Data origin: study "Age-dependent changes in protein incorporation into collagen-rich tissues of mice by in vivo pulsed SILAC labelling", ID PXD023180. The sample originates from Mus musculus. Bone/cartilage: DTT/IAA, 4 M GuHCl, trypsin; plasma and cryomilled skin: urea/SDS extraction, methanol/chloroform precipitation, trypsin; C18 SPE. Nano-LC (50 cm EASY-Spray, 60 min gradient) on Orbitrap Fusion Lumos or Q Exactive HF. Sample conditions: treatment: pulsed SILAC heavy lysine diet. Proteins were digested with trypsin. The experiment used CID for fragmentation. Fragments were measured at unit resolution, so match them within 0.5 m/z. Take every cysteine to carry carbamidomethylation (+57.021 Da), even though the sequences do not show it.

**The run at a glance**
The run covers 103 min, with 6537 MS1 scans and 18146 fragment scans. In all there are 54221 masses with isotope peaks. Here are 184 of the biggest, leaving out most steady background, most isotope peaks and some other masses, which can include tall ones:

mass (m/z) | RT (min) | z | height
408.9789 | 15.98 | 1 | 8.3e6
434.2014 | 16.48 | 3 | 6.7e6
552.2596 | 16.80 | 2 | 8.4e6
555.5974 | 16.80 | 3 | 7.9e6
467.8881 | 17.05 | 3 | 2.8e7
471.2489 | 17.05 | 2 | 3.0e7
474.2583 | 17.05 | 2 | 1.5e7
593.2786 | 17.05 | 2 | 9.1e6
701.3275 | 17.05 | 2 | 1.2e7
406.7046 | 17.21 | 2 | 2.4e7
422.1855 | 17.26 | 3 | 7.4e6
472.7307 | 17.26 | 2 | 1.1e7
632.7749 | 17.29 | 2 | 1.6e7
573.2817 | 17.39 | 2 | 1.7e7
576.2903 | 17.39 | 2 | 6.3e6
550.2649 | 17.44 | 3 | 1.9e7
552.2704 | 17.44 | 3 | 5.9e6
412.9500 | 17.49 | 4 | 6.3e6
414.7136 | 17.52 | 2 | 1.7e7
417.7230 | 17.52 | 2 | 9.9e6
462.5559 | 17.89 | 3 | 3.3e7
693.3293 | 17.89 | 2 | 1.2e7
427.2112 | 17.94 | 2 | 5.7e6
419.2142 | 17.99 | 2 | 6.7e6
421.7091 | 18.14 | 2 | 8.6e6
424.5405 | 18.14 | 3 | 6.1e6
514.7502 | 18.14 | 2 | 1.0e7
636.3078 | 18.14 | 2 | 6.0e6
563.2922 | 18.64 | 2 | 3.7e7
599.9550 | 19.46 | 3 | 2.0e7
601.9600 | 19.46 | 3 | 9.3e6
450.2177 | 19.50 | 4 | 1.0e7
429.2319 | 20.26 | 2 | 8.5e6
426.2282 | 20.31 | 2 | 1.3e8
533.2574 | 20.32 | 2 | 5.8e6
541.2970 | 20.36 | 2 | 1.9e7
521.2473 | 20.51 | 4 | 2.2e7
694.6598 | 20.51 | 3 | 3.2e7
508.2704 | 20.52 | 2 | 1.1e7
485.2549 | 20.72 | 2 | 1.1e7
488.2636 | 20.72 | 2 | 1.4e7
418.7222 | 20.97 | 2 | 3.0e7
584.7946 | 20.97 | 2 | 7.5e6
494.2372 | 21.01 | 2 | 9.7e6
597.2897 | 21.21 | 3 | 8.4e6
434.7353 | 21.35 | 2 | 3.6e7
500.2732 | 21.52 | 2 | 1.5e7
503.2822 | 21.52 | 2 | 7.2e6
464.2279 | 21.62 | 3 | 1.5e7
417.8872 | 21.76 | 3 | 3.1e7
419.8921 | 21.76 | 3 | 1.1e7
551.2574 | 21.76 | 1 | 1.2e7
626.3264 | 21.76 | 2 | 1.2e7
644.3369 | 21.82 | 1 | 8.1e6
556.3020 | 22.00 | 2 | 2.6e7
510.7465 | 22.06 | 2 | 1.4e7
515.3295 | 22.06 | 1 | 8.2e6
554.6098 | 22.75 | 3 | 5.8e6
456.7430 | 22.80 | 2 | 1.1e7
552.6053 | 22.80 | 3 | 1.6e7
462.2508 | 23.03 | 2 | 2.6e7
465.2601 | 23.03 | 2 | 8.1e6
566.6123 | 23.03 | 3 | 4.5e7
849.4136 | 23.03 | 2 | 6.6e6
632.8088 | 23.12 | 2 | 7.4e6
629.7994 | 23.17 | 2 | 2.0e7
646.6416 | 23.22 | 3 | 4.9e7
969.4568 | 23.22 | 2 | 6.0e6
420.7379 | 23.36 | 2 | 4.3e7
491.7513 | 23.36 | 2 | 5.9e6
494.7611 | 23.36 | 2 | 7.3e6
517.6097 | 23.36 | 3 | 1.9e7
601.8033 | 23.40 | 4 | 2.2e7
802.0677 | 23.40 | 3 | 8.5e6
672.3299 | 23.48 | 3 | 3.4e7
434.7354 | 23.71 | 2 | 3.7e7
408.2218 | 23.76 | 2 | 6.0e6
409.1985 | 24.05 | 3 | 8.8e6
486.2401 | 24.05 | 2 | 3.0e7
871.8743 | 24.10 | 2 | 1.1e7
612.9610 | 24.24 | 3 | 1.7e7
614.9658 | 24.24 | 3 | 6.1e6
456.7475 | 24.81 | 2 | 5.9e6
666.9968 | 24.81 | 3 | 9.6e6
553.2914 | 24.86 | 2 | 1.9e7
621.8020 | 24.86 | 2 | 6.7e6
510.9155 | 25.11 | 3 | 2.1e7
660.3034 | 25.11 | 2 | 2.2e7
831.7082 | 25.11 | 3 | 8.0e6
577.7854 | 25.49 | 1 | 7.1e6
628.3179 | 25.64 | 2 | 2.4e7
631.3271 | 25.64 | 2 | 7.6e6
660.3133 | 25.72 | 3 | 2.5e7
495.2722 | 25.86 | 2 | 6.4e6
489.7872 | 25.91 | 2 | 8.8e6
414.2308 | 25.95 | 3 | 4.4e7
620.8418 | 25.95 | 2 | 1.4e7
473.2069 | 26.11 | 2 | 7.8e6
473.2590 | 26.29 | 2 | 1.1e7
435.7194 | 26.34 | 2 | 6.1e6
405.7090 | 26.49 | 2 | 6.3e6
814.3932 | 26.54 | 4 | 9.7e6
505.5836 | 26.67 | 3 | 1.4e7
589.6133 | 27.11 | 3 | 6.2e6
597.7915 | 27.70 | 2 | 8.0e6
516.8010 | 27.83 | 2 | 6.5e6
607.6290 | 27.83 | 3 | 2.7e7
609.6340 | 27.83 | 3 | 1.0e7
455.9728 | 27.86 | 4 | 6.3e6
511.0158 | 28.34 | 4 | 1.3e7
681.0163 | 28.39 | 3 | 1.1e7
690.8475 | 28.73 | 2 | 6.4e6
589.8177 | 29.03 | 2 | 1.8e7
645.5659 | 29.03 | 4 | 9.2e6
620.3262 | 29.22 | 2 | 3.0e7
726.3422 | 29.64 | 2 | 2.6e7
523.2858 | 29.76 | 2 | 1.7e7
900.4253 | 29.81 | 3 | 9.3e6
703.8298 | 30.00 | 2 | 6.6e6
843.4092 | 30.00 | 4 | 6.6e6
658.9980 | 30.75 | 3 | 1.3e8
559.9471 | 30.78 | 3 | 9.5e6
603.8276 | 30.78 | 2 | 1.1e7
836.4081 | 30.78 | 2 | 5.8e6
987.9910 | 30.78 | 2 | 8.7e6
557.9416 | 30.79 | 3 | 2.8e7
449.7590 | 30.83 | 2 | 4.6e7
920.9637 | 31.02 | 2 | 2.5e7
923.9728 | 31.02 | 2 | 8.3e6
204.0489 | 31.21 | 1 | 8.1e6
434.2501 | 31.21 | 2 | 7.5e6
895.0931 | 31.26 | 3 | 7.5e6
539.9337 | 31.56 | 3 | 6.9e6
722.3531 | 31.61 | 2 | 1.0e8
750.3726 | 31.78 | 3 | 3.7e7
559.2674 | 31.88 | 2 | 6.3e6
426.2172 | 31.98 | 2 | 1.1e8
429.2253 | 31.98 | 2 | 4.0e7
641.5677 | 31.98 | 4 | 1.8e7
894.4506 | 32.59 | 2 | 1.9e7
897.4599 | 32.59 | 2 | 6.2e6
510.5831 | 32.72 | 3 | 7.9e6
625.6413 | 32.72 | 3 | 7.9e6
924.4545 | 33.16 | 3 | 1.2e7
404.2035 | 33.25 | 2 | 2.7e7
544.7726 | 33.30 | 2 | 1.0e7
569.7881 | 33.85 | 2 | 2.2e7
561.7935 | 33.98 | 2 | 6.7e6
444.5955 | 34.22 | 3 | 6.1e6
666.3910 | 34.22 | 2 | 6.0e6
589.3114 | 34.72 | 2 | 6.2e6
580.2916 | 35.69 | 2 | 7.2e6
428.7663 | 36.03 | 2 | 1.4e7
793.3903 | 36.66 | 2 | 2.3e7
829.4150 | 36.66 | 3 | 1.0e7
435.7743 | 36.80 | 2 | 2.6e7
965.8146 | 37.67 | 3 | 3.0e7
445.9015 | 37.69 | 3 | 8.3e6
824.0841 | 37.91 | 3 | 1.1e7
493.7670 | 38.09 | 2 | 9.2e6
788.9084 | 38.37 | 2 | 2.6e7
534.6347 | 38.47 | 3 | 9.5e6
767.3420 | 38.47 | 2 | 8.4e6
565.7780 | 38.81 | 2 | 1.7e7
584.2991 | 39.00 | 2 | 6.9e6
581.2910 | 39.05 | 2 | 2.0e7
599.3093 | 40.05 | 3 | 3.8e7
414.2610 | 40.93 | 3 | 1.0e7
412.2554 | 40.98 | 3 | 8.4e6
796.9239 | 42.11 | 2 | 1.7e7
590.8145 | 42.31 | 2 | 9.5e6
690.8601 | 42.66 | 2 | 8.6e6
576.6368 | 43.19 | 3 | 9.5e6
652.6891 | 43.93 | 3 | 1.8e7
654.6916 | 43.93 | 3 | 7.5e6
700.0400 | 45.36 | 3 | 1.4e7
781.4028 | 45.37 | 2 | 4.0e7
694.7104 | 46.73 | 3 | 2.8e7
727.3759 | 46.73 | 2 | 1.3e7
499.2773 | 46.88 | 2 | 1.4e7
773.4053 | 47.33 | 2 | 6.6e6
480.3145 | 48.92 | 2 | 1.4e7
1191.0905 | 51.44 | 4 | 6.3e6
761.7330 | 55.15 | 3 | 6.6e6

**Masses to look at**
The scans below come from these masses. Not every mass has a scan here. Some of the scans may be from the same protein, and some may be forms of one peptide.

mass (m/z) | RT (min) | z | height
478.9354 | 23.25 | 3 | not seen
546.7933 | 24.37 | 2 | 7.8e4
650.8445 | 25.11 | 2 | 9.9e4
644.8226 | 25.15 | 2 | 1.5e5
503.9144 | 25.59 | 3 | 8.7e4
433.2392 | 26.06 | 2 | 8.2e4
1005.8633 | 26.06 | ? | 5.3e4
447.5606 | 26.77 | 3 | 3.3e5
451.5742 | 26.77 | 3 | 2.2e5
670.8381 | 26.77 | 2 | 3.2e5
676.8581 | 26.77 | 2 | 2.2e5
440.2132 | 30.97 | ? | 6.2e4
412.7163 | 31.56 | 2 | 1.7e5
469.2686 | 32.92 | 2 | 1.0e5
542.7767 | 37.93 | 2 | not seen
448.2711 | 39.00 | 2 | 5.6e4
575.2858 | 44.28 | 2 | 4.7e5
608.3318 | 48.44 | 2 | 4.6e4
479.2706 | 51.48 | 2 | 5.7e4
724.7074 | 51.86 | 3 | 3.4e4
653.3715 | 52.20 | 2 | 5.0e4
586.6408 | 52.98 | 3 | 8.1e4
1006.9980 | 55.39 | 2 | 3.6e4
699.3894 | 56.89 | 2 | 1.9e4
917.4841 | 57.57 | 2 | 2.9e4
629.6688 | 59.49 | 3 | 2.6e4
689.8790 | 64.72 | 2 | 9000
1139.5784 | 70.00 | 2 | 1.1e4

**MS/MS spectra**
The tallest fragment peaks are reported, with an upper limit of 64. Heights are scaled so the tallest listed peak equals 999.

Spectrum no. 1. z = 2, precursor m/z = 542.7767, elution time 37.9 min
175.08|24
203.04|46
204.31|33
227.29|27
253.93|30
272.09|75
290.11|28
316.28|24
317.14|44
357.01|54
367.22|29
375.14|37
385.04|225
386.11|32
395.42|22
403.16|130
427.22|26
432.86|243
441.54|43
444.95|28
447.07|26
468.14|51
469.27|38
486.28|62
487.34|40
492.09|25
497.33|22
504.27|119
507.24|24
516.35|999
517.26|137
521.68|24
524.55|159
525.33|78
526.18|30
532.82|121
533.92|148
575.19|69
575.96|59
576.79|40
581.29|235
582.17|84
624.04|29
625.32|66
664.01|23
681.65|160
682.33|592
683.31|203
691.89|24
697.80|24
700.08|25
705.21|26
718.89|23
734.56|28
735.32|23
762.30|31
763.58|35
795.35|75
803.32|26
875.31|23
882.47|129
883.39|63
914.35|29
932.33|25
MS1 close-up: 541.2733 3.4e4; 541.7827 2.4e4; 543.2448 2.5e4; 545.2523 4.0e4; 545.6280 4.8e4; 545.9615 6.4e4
ID: DSSITGELEK[Label:13C(6)], 0.99
What each peak is: 581.29: y5; 682.33: y6; 795.35: y7; 882.47: y8; 203.04: b2; 290.11: b3; 403.16: b4; 504.27: b5; 803.32: b8; 932.33: b9; 507.24: y4-NH3; 432.86: y8-H2O++; 272.09: b3-H2O; 385.04: b4-H2O; 486.28: b5-H2O; 914.35: b9-H2O; 175.08: a2; 375.14: a4; 533.92: precursor-H2O++; 386.11: b4-H2O isotope; 582.17: y5 isotope; 683.31: y6 isotope; 883.39: y8 isotope

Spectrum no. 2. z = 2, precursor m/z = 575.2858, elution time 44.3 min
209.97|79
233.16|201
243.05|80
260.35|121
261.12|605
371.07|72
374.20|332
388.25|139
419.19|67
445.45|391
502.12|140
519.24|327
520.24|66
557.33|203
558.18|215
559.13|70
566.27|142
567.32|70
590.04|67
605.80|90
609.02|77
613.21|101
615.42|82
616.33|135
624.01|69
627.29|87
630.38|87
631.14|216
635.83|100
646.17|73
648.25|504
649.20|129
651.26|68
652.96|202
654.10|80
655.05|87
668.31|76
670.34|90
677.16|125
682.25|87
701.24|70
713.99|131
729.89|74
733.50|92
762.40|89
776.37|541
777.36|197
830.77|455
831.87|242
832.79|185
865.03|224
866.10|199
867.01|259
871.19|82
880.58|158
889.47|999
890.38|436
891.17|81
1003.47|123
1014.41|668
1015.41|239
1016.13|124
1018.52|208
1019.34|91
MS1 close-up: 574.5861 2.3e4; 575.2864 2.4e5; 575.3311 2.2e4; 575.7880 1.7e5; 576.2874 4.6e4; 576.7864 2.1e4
ID: MELQEMQLK, 0.99
What each peak is: 388.25: y3; 519.24: y4; 648.25: y5; 776.37: y6; 889.47: y7; 445.45: y7++; 1018.52: y8; 261.12: b2; 374.20: b3; 762.40: b6; 1003.47: b8; 243.05: b2-H2O; 613.21: b5-H2O; 233.16: a2; 260.35: y4++ or y2; 566.27: precursor-H2O++; 520.24: y4 isotope; 649.20: y5 isotope; 777.36: y6 isotope; 1019.34: y8 isotope

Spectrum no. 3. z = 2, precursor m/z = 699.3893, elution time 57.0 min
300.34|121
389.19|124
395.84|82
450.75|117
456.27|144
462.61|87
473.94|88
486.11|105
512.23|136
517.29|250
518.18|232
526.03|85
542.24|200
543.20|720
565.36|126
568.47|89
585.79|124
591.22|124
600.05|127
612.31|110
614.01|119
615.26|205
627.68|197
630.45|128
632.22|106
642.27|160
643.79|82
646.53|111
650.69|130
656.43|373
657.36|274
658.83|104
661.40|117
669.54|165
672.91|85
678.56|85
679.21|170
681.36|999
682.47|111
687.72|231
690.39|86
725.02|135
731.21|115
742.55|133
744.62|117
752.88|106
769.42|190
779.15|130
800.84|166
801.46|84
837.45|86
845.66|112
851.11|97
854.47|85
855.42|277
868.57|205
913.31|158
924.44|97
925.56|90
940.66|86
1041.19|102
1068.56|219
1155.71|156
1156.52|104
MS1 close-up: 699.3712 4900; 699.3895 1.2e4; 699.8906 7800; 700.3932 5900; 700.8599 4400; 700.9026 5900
ID: NQSSLVLIGDAFK[Label:13C(6)], 0.99
What each peak is: 300.34: y2; 486.11: y4; 543.20: y5; 656.43: y6; 769.42: y7; 868.57: y8; 1068.56: y10; 1155.71: y11; 742.55: b7; 855.42: b8; 512.23: b5-H2O; 612.31: b6-NH3; 837.45: b8-H2O; 389.19: a4; 690.39: precursor-H2O++; 1156.52: y11 isotope

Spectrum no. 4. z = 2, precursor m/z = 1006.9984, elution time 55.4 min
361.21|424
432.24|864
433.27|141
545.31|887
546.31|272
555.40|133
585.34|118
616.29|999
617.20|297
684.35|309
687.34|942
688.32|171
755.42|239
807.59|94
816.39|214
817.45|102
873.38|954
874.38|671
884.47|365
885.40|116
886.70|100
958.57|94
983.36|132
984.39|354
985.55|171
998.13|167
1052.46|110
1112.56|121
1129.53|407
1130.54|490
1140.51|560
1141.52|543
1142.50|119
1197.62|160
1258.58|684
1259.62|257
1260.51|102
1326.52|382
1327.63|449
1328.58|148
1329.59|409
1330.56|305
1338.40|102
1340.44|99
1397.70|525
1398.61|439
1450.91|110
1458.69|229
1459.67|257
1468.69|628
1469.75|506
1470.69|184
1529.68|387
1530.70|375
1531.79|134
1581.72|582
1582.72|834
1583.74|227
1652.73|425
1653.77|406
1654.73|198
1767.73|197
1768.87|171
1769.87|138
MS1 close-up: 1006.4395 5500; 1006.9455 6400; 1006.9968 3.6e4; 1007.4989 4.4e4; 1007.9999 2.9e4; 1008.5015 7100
ID: LEAAVAEAEQQGEAALADAR, 0.99
What each peak is: 361.21: y3; 432.24: y4; 545.31: y5; 616.29: y6; 687.34: y7; 816.39: y8; 873.38: y9; 1129.53: y11; 1258.58: y12; 1329.59: y13; 1458.69: y14; 1529.68: y15; 555.40: b6; 684.35: b7; 755.42: b8; 884.47: b9; 1140.51: b11; 1197.62: b12; 1326.52: b13; 1397.70: b14; 1468.69: b15; 1581.72: b16; 1652.73: b17; 1767.73: b18; 983.36: y10-H2O; 1112.56: a11 or y11-NH3; 998.13: precursor-H2O++; 433.27: y4 isotope; 546.31: y5 isotope; 617.20: y6 isotope; 688.32: y7 isotope; 817.45: y8 isotope; 874.38: y9 isotope; 885.40: b9 isotope; 1259.62: y12 isotope; 1330.56: y13 isotope; 1398.61: b14 isotope; 1459.67: y14 isotope; 1469.75: b15 isotope; 1530.70: y15 isotope; 1653.77: b17 isotope; 1768.87: b18 isotope

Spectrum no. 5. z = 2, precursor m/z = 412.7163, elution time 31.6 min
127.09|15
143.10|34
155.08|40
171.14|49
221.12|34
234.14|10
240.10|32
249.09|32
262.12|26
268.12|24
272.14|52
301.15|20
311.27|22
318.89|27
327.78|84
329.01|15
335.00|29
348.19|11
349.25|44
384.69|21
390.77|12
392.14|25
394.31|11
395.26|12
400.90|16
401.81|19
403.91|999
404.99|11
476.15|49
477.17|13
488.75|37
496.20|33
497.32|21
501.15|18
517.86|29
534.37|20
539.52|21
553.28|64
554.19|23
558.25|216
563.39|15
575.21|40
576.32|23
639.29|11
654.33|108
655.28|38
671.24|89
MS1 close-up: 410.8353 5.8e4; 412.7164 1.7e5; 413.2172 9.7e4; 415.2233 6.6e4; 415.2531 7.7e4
ID: GLTGFSSR, 0.99
What each peak is: 262.12: y2; 349.25: y3; 496.20: y4; 553.28: y5; 654.33: y6; 327.78: y6++; 171.14: b2; 272.14: b3; 476.15: b5; 143.10: a2; 403.91: precursor-H2O++; 477.17: b5 isotope; 554.19: y5 isotope; 655.28: y6 isotope

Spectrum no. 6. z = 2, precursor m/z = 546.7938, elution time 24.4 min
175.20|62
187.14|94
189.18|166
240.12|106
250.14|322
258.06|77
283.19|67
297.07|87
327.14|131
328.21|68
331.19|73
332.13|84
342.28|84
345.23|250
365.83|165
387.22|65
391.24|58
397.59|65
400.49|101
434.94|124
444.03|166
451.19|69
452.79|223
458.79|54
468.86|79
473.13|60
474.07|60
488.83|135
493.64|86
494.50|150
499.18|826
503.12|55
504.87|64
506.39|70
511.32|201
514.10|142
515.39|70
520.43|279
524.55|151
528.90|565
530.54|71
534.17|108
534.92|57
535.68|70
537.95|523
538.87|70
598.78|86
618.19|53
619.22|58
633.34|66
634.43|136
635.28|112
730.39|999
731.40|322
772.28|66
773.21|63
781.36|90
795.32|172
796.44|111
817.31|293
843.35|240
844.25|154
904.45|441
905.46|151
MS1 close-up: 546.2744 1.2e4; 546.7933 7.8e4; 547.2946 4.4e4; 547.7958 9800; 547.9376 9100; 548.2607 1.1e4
ID: STSSPVFHPK[Label:13C(6)], 0.99
What each peak is: 250.14: y2; 387.22: y3; 534.17: y4; 633.34: y5; 730.39: y6; 365.83: y6++; 817.31: y7; 904.45: y8; 452.79: y8++; 189.18: b2; 843.35: b8; 258.06: b3-H2O; 537.95: precursor-H2O++; 731.40: y6 isotope; 844.25: b8 isotope; 905.46: y8 isotope

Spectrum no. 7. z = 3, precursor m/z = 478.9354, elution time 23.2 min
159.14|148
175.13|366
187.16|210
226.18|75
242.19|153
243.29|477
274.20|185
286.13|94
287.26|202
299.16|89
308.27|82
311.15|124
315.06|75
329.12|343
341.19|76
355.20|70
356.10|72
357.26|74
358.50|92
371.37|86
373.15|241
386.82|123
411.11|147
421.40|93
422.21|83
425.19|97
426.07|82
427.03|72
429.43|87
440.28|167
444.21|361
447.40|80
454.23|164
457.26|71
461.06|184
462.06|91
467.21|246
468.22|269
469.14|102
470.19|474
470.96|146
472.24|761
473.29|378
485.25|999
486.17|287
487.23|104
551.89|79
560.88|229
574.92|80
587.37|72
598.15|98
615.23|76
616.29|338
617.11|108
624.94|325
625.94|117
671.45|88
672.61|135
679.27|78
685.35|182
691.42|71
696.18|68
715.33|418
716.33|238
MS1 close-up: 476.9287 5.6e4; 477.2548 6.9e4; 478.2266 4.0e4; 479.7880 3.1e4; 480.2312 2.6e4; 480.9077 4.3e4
ID: DAQEK[Label:13C(6)]LEQAEK[Label:13C(6)]K[Label:13C(6)], 0.99
What each peak is: 287.26: y2; 615.23: y5; 429.43: y7++; 560.88: y9++; 624.94: y10++; 187.16: b2; 315.06: b3; 444.21: b4; 691.42: b6; 574.92: b10++; 551.89: y9-H2O++; 159.14: a2

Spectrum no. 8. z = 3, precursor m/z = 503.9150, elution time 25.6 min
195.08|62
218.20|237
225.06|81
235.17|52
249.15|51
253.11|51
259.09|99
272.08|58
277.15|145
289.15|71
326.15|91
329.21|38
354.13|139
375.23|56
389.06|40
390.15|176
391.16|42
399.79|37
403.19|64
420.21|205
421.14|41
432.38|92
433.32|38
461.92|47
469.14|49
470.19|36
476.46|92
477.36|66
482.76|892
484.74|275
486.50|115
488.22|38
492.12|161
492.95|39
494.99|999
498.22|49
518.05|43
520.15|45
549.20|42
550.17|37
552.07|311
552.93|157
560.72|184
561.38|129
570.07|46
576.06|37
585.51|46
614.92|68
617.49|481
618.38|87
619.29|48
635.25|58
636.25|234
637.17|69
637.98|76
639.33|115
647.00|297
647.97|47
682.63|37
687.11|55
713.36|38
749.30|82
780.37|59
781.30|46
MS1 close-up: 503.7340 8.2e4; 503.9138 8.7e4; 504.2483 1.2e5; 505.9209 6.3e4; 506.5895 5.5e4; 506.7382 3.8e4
ID: M[Oxidation]ELQEM[Oxidation]QLKEAK, 0.98
What each peak is: 218.20: y2; 432.38: y7++; 560.72: y9++; 617.49: y10++; 277.15: b2; 390.15: b3; 647.00: b10++; 329.21: y3-H2O; 552.07: y9-H2O++; 259.09: b2-H2O; 249.15: a2; 391.16: b3 isotope

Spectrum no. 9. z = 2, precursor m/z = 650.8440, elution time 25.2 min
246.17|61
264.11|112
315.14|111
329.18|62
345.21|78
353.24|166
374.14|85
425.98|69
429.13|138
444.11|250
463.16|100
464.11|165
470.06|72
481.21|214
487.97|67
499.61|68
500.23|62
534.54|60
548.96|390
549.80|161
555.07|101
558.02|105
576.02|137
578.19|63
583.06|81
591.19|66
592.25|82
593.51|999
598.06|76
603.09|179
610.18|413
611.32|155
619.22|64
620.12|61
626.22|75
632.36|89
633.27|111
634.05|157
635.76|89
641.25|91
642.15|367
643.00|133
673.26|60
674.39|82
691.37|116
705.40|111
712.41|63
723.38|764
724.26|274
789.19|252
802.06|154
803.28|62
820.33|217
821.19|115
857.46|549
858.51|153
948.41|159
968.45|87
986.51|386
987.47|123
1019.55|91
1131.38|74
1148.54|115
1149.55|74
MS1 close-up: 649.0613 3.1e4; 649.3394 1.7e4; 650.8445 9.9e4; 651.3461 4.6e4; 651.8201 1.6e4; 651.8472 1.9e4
Relative to scan 7, the neutral mass is about 134.11 Da lighter. Recurring here: that scan's b3, b4 and b6. Moved by the same mass, divided by the ion's charge: that scan's y5 to 481.21 (y4 here), y10++ to 558.02 (y9++ here).
ID: DAQEK[Label:13C(6)]LEQAEK[Label:13C(6)], 0.99
What each peak is: 353.24: y3; 481.21: y4; 610.18: y5; 723.38: y6; 857.46: y7; 429.13: y7++; 986.51: y8; 558.02: y9++; 593.51: y10++; 315.14: b3; 444.11: b4; 578.19: b5; 691.37: b6; 820.33: b7; 948.41: b8; 1019.55: b9; 1148.54: b10; 264.11: y2-H2O; 463.16: y4-H2O; 592.25: y5-H2O; 968.45: y8-H2O; 548.96: y9-H2O++; 425.98: b4-H2O; 673.26: b6-H2O; 674.39: b6-NH3; 1131.38: b10-NH3; 642.15: precursor-H2O++; 611.32: y5 isotope; 724.26: y6 isotope; 821.19: b7 isotope; 858.51: y7 isotope; 987.47: y8 isotope; 1149.55: b10 isotope

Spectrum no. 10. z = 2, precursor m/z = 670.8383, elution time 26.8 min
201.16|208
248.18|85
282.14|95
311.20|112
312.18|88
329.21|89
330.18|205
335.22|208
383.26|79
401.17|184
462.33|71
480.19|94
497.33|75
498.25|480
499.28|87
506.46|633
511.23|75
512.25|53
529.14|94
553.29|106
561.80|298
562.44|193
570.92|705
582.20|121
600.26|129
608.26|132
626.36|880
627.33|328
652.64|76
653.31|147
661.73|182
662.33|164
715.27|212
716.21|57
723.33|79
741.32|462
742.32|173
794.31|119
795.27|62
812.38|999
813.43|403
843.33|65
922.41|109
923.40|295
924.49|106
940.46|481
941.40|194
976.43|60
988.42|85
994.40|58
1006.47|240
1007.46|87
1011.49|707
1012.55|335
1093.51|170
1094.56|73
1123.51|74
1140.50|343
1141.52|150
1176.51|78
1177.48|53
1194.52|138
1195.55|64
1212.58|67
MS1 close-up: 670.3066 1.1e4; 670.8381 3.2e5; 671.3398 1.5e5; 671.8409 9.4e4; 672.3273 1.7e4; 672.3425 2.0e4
ID: SLEAQADKYSTK, 0.99
What each peak is: 248.18: y2; 335.22: y3; 498.25: y4; 626.36: y5; 741.32: y6; 812.38: y7; 940.46: y8; 1011.49: y9; 506.46: y9++; 1140.50: y10; 570.92: y10++; 201.16: b2; 330.18: b3; 401.17: b4; 529.14: b5; 600.26: b6; 715.27: b7; 843.33: b8; 1006.47: b9; 1093.51: b10; 1194.52: b11; 480.19: y4-H2O; 608.26: y5-H2O; 723.33: y6-H2O; 922.41: y8-H2O; 923.40: y8-NH3; 994.40: y9-NH3; 497.33: y9-H2O++; 1123.51: y10-NH3; 561.80: y10-H2O++; 383.26: b4-H2O; 511.23: b5-H2O; 582.20: b6-H2O; 988.42: b9-H2O; 1176.51: b11-H2O; 661.73: precursor-H2O++; 499.28: y4 isotope; 627.33: y5 isotope; 716.21: b7 isotope; 742.32: y6 isotope; 813.43: y7 isotope; 924.49: y8-NH3 isotope; 941.40: y8 isotope; 1007.46: b9 isotope; 1012.55: y9 isotope; 1094.56: b10 isotope; 1141.52: y10 isotope; 1195.55: b11 isotope

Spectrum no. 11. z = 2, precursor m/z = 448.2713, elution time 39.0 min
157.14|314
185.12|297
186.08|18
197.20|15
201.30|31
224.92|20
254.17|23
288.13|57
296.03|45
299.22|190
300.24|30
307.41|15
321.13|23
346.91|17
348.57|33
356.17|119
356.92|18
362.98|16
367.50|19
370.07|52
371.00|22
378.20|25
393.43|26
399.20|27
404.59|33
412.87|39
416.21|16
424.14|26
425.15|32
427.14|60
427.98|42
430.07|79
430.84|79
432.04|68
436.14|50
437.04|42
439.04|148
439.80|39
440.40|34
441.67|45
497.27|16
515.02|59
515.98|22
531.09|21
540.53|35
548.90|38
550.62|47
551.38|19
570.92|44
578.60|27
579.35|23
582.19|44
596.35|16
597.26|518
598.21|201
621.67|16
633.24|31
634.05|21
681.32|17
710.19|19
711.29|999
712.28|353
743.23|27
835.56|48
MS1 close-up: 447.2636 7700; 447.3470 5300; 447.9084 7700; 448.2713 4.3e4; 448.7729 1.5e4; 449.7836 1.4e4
ID: ALNPTVFK[Label:13C(6)], 0.99
What each peak is: 399.20: y3; 597.26: y5; 711.29: y6; 356.17: y6++; 185.12: b2; 299.22: b3; 743.23: b7; 378.20: b4-H2O; 157.14: a2; 439.04: precursor-H2O++; 598.21: y5 isotope; 712.28: y6 isotope

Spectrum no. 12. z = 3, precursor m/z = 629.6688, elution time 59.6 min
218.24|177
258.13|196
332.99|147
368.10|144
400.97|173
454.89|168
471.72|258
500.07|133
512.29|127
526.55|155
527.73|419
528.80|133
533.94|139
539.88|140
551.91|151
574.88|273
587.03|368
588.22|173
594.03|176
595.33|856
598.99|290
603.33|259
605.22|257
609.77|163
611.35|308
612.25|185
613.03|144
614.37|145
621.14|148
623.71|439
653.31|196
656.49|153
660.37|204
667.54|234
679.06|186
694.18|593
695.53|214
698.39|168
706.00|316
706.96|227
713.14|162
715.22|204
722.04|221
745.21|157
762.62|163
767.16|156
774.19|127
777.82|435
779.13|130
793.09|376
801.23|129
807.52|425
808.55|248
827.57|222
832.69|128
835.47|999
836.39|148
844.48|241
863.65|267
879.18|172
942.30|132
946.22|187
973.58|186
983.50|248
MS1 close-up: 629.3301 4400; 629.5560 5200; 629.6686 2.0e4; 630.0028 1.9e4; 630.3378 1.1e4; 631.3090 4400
ID: CGDLEEELK[Label:13C(6)]IVTNNLK[Label:13C(6)], 0.99
What each peak is: 595.33: y5; 694.18: y6; 807.52: y7; 527.73: y9++; 777.82: y13++; 835.47: y14++; 332.99: b3; 946.22: b8; 623.71: precursor-H2O+++; 808.55: y7 isotope

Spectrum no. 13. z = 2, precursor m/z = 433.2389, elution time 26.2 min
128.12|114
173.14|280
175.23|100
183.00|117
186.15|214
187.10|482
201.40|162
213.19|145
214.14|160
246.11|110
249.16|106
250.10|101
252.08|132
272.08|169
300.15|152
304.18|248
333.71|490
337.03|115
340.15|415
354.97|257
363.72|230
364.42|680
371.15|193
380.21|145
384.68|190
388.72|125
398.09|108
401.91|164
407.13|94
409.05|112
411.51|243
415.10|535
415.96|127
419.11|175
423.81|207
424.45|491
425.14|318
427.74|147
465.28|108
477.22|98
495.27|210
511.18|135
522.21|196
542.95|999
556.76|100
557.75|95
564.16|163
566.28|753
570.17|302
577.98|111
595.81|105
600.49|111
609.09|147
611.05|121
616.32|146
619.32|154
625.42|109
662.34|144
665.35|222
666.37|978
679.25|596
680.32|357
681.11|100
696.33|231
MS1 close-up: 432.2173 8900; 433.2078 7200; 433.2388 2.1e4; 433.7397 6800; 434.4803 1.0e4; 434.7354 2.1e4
ID: GELANEVK[Label:13C(6)], 0.95
What each peak is: 252.08: y2; 495.27: y4; 566.28: y5; 679.25: y6; 340.15: y6++; 187.10: b2; 300.15: b3; 371.15: b4; 477.22: y4-H2O; 662.34: y6-NH3; 696.33: b7-NH3; 272.08: a3; 424.45: precursor-H2O++

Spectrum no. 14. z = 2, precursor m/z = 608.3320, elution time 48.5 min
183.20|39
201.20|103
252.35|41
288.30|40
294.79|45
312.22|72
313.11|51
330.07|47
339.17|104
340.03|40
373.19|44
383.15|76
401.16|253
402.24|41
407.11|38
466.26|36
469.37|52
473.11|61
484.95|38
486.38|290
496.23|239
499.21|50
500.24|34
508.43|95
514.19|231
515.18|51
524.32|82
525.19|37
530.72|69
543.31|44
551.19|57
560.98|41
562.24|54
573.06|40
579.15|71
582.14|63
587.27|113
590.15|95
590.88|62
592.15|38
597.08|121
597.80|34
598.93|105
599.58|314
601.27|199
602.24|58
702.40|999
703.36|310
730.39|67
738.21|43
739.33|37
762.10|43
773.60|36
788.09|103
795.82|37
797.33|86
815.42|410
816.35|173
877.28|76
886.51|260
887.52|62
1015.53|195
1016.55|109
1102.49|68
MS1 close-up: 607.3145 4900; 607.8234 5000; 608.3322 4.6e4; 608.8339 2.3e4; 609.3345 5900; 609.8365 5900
ID: LSEALTDFSVK[Label:13C(6)], 0.99
What each peak is: 339.17: y3; 486.38: y4; 601.27: y5; 702.40: y6; 815.42: y7; 886.51: y8; 1015.53: y9; 508.43: y9++; 1102.49: y10; 201.20: b2; 330.07: b3; 401.16: b4; 514.19: b5; 730.39: b7; 877.28: b8; 797.33: y7-H2O; 183.20: b2-H2O; 312.22: b3-H2O; 383.15: b4-H2O; 496.23: b5-H2O; 373.19: a4; 587.27: a6; 599.58: precursor-H2O++; 402.24: b4 isotope; 515.18: b5 isotope; 602.24: y5 isotope; 703.36: y6 isotope; 816.35: y7 isotope; 887.52: y8 isotope; 1016.55: y9 isotope

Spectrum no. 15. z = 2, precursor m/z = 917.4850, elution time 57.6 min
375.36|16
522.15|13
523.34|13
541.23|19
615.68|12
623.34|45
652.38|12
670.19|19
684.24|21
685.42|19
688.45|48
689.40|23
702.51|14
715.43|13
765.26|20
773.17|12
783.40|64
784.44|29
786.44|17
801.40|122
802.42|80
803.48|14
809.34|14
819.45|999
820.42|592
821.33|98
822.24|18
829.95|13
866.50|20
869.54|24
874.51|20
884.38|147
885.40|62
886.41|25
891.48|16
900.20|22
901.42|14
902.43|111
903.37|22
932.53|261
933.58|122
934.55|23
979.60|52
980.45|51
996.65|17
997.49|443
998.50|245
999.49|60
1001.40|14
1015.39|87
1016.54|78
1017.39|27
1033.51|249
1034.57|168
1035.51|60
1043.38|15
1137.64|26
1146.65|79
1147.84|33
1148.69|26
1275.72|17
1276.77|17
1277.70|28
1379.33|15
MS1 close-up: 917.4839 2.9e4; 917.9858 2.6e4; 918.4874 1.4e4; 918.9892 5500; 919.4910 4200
ID: AVTQ[Deamidated]SAEITIPVTFEAR, 0.95
What each peak is: 623.34: y5; 819.45: y7; 932.53: y8; 1033.51: y9; 1146.65: y10; 688.45: b7; 801.40: b8; 902.43: b9; 1015.39: b10; 783.40: b8-H2O; 884.38: b9-H2O; 997.49: b10-H2O; 874.51: a9; 689.40: b7 isotope; 820.42: y7 isotope; 903.37: b9 isotope; 933.58: y8 isotope; 1034.57: y9 isotope; 1147.84: y10 isotope

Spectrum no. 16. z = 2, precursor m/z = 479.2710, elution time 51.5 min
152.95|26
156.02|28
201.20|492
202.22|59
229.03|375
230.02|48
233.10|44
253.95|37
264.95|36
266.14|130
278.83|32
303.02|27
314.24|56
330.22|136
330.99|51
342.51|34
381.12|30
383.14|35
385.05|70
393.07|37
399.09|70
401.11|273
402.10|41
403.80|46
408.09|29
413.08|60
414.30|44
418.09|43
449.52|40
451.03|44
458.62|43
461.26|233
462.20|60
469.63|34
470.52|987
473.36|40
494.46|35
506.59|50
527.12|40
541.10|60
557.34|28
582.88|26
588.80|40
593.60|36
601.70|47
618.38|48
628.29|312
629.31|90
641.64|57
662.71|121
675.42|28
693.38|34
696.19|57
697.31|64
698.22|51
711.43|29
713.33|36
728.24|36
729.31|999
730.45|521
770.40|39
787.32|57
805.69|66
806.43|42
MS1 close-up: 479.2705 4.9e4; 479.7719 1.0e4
ID: DLTSQFLK[Label:13C(6)], 0.99
What each peak is: 152.95: y1; 266.14: y2; 628.29: y5; 729.31: y6; 229.03: b2; 330.22: b3; 711.43: y6-H2O; 399.09: b4-H2O; 527.12: b5-H2O; 787.32: b7-H2O; 201.20: a2; 470.52: precursor-H2O++; 629.31: y5 isotope; 730.45: y6 isotope

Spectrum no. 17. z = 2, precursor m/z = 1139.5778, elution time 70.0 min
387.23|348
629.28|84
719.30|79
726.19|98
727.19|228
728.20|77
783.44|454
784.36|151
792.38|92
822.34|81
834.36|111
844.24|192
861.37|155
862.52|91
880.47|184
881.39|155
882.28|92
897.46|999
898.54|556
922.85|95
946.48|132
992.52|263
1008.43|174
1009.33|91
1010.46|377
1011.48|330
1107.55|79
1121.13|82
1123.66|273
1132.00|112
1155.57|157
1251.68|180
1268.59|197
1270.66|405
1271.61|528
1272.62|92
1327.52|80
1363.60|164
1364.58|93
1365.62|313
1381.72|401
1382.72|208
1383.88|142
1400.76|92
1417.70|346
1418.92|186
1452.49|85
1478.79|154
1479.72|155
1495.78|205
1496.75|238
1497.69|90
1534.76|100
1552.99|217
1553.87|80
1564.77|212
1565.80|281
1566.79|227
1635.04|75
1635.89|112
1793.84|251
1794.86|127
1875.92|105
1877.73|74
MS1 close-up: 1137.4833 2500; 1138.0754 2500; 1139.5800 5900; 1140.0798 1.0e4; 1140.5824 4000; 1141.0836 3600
ID: AVANETGAFFFLINGPEIM[Oxidation]SK[Label:13C(6)], 0.95
What each peak is: 387.23: y3; 629.28: y5; 783.44: y7; 897.46: y8; 1010.46: y9; 1123.66: y10; 1270.66: y11; 1417.70: y12; 1564.77: y13; 1635.89: y14; 1793.84: y16; 861.37: b9; 1008.43: b10; 1155.57: b11; 1268.59: b12; 1381.72: b13; 1495.78: b14; 880.47: y8-NH3; 992.52: y9-H2O; 1400.76: y12-NH3; 844.24: b9-NH3; 1251.68: b12-NH3; 1478.79: b14-NH3; 1534.76: b15-H2O; 784.36: y7 isotope; 862.52: b9 isotope; 898.54: y8 isotope; 1009.33: b10 isotope; 1382.72: b13 isotope; 1479.72: b14-NH3 isotope; 1496.75: b14 isotope; 1794.86: y16 isotope

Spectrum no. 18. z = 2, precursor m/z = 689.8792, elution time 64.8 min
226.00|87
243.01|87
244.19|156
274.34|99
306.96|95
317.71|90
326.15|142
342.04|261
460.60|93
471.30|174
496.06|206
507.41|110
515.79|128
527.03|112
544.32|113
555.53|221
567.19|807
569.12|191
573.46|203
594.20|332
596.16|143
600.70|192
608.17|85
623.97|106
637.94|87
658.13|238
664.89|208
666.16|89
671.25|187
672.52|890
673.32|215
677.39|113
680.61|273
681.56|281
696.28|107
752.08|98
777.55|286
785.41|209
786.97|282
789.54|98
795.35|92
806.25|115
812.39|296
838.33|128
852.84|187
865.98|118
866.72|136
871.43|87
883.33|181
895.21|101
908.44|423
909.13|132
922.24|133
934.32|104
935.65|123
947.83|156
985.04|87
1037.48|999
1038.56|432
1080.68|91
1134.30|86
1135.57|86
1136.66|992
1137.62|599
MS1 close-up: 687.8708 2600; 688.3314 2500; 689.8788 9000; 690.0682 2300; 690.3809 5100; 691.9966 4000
ID: NQVEDLLATLEK[Label:13C(6)], 0.99
What each peak is: 496.06: y4; 567.19: y5; 908.44: y8; 1037.48: y9; 1136.66: y10; 243.01: b2; 342.04: b3; 471.30: b4; 812.39: b7; 883.33: b8; 226.00: b2-NH3; 569.12: b5-NH3; 795.35: b7-NH3; 1038.56: y9 isotope; 1137.62: y10 isotope

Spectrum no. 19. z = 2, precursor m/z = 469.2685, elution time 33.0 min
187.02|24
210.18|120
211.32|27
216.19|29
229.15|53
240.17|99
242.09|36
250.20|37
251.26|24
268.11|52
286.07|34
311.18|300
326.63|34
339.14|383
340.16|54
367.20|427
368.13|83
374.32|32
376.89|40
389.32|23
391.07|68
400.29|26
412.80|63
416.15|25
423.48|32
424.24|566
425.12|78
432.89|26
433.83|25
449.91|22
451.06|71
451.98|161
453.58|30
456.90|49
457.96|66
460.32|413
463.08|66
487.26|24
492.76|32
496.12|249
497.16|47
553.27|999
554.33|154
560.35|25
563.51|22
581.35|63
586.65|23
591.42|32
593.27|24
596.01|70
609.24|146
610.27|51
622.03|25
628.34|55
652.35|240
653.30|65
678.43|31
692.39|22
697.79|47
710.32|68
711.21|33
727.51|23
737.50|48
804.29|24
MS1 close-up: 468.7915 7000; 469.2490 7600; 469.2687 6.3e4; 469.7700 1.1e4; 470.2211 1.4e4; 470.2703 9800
ID: EGVVEITGK[Label:13C(6)], 0.99
What each peak is: 210.18: y2; 311.18: y3; 424.24: y4; 553.27: y5; 652.35: y6; 187.02: b2; 286.07: b3; 268.11: b3-H2O; 367.20: b4-H2O; 496.12: b5-H2O; 609.24: b6-H2O; 710.32: b7-H2O; 460.32: precursor-H2O++; 368.13: b4-H2O isotope; 425.12: y4 isotope; 497.16: b5-H2O isotope; 554.33: y5 isotope; 610.27: b6-H2O isotope; 653.30: y6 isotope; 711.21: b7-H2O isotope

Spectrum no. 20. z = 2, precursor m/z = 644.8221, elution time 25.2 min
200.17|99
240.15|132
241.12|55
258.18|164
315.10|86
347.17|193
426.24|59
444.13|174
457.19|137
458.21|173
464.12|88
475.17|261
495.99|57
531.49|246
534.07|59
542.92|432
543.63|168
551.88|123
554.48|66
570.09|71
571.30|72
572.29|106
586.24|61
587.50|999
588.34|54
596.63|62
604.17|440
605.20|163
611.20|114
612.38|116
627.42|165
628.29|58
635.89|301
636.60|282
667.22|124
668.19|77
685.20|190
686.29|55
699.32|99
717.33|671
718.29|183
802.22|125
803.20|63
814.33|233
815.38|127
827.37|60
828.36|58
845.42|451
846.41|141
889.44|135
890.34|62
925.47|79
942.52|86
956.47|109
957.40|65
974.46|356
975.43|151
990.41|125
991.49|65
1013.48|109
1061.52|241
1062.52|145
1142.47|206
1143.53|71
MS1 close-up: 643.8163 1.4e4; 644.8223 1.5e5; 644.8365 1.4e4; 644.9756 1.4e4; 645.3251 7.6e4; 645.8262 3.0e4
Relative to scan 9, the neutral mass is about 12.04 Da lighter. The peaks in common include scan 9's b3 and b4. Moved by the same mass, divided by the ion's charge: that scan's y7 to 845.42, y8 to 974.46, y9++ to 551.88, y10++ to 587.50.
ID: DAQEKLEQAEK, 0.99
What each peak is: 347.17: y3; 475.17: y4; 604.17: y5; 717.33: y6; 845.42: y7; 974.46: y8; 551.88: y9++; 587.50: y10++; 315.10: b3; 444.13: b4; 572.29: b5; 685.20: b6; 814.33: b7; 942.52: b8; 1013.48: b9; 1142.47: b10; 258.18: y2-H2O; 457.19: y4-H2O; 458.21: y4-NH3; 586.24: y5-H2O; 699.32: y6-H2O; 827.37: y7-H2O; 956.47: y8-H2O; 542.92: y9-H2O++; 426.24: b4-H2O; 667.22: b6-H2O; 925.47: b8-NH3; 635.89: precursor-H2O++; 605.20: y5 isotope; 686.29: b6 isotope; 718.29: y6 isotope; 815.38: b7 isotope; 846.41: y7 isotope; 975.43: y8 isotope; 1143.53: b10 isotope

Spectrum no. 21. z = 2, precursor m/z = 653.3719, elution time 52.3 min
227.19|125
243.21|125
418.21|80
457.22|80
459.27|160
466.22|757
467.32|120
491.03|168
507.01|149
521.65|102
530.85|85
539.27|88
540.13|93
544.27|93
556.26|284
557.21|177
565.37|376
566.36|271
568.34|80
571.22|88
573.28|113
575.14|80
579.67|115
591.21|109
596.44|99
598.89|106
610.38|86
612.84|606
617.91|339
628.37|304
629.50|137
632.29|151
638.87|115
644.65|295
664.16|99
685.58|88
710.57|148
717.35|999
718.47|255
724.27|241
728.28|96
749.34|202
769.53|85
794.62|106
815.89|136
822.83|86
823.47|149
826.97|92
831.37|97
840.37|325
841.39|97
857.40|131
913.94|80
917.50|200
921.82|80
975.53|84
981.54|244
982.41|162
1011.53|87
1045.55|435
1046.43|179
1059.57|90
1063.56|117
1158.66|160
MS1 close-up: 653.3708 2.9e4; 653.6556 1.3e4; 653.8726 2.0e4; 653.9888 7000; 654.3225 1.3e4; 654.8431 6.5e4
ID: IEANEALVK[Label:13C(6)]ALE, 0.99
What each peak is: 466.22: y4; 565.37: y5; 749.34: y7; 1063.56: y10; 557.21: b5; 628.37: b6; 840.37: b8; 1045.55: b10; 1158.66: b11; 975.53: y9-NH3; 539.27: b5-H2O; 540.13: b5-NH3; 724.27: b7-NH3; 823.47: b8-NH3; 467.32: y4 isotope; 629.50: b6 isotope; 841.39: b8 isotope; 1046.43: b10 isotope

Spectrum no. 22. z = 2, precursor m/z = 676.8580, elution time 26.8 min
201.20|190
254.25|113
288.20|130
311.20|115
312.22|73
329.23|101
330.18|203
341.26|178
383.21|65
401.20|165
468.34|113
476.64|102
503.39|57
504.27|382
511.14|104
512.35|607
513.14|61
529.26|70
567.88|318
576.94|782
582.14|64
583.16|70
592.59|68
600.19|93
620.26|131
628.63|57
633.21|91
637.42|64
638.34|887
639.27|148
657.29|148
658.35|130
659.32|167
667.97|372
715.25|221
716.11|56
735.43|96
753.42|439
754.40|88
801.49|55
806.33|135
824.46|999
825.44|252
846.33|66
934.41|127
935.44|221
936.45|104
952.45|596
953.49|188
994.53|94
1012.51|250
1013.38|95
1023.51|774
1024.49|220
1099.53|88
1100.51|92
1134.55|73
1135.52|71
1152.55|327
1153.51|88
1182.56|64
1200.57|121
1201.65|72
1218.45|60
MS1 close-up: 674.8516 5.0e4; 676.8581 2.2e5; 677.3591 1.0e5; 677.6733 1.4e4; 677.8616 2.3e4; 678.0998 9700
Against scan 10, the neutral mass is about 12.04 Da heavier. Recurring here: scan 10's b2, b3, b4, b5, b6 and b7. Shifted by that mass: that scan's y5 to 638.34, y6 to 753.42, y7 to 824.46, y8 to 952.45, y9 to 1023.51.
ID: SLEAQADK[Label:13C(6)]YSTK[Label:13C(6)], 0.99
What each peak is: 254.25: y2; 341.26: y3; 504.27: y4; 638.34: y5; 753.42: y6; 824.46: y7; 952.45: y8; 1023.51: y9; 512.35: y9++; 1152.55: y10; 576.94: y10++; 201.20: b2; 330.18: b3; 401.20: b4; 529.26: b5; 600.19: b6; 715.25: b7; 1012.51: b9; 1099.53: b10; 1200.57: b11; 735.43: y6-H2O; 935.44: y8-NH3; 503.39: y9-H2O++; 1134.55: y10-H2O; 383.21: b4-H2O; 582.14: b6-H2O; 583.16: b6-NH3; 994.53: b9-H2O; 1182.56: b11-H2O; 667.97: precursor-H2O++; 639.27: y5 isotope; 716.11: b7 isotope; 754.40: y6 isotope; 825.44: y7 isotope; 936.45: y8-NH3 isotope; 953.49: y8 isotope; 1013.38: b9 isotope; 1024.49: y9 isotope; 1153.51: y10 isotope; 1201.65: b11 isotope

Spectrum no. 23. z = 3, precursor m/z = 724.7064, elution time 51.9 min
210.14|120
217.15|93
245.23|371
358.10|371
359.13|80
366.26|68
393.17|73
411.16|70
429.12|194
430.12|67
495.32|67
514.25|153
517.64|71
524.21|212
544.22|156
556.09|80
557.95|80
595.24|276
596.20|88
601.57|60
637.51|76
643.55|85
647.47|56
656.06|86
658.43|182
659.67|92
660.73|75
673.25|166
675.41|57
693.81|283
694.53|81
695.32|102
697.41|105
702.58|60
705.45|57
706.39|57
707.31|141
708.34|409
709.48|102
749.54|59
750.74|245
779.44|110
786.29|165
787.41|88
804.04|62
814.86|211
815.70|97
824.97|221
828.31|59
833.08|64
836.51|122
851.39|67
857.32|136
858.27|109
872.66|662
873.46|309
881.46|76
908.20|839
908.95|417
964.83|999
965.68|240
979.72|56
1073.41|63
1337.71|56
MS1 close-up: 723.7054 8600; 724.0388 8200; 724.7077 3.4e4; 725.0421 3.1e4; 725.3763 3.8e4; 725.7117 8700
ID: DELADEIANSSGK[Label:13C(6)]GALALEEK[Label:13C(6)], 0.99
What each peak is: 524.21: y4; 595.24: y5; 708.34: y6; 779.44: y7; 836.51: y8; 514.25: y10++; 557.95: y11++; 658.43: y13++; 693.81: y14++; 750.74: y15++; 814.86: y16++; 872.66: y17++; 908.20: y18++; 964.83: y19++; 643.55: y19+++; 358.10: b3; 429.12: b4; 544.22: b5; 673.25: b6; 786.29: b7; 857.32: b8; 697.41: b14++; 824.97: b17++; 881.46: b18++; 393.17: y3-H2O; 359.13: b3 isotope; 430.12: b4 isotope; 596.20: y5 isotope; 709.48: y6 isotope; 787.41: b7 isotope

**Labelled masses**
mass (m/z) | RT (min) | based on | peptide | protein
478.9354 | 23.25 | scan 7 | DAQEK[Label:13C(6)]LEQAEK[Label:13C(6)]K[Label:13C(6)] | Tpm2
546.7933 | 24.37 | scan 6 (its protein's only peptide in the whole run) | STSSPVFHPK[Label:13C(6)] | Klk10 (rests on one peptide)
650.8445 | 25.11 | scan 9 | DAQEK[Label:13C(6)]LEQAEK[Label:13C(6)] | Tpm2
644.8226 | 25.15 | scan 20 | DAQEKLEQAEK | Tpm2
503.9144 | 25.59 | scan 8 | M[Oxidation]ELQEM[Oxidation]QLKEAK | Tpm2
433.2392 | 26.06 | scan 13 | GELANEVK[Label:13C(6)] | Myh9
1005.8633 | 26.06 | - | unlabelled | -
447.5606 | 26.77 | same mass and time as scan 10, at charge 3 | SLEAQADKYSTK | Tpm2
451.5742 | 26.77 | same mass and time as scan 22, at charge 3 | SLEAQADK[Label:13C(6)]YSTK[Label:13C(6)] | Tpm2
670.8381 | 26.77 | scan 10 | SLEAQADKYSTK | Tpm2
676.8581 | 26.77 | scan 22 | SLEAQADK[Label:13C(6)]YSTK[Label:13C(6)] | Tpm2
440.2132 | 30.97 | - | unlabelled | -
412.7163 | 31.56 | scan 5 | GLTGFSSR | Krt85 (or a close relative)
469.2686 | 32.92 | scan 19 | EGVVEITGK[Label:13C(6)] | Hspb1
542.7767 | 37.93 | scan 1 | DSSITGELEK[Label:13C(6)] | Myh11
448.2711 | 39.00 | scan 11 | ALNPTVFK[Label:13C(6)] | Serping1
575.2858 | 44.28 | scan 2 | MELQEMQLK | Tpm2
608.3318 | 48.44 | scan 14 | LSEALTDFSVK[Label:13C(6)] | Serping1
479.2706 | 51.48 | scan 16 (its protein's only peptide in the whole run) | DLTSQFLK[Label:13C(6)] | Niban1 (rests on one peptide)
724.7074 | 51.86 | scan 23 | DELADEIANSSGK[Label:13C(6)]GALALEEK[Label:13C(6)] | Myh9
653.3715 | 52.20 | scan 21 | IEANEALVK[Label:13C(6)]ALE | Atp5f1d
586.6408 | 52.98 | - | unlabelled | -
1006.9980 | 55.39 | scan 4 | LEAAVAEAEQQGEAALADAR | Krt85 (or a close relative)
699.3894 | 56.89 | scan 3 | NQSSLVLIGDAFK[Label:13C(6)] | Myom2
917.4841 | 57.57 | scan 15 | AVTQ[Deamidated]SAEITIPVTFEAR | Hspb1
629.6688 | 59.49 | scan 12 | CGDLEEELK[Label:13C(6)]IVTNNLK[Label:13C(6)] | Tpm2
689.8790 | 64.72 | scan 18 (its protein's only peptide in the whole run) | NQVEDLLATLEK[Label:13C(6)] | Ncstn (rests on one peptide)
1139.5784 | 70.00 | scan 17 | AVANETGAFFFLINGPEIM[Oxidation]SK[Label:13C(6)] | Vcp

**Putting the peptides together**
- Scans 2, 7, 8, 9, 10, 12, 20 and 22: 6 peptides of Tropomyosin beta chain (Tpm2, P58774). These scans cover residues 66-77, 141-152 and 190-217 of its 284 residues.
- Scans 4 and 5: 2 peptides of Keratin, type II cuticular Hb5 (Krt85, Q9Z2T6). These scans cover residues 47-54 and 363-382 of its 507 residues.
- Scans 11 and 14: 2 peptides of Plasma protease C1 inhibitor (Serping1, P97290). These scans cover residues 147-157 and 377-384 of its 504 residues.
- Scans 13 and 23: 2 peptides of Myosin-9 (Myh9, Q8VDD5). These scans cover residues 1227-1234 and 1704-1724 of its 1960 residues.
- Scans 15 and 19: 2 peptides of Heat shock protein beta-1 (Hspb1, P14602). These scans cover residues 119-127 and 176-192 of its 209 residues.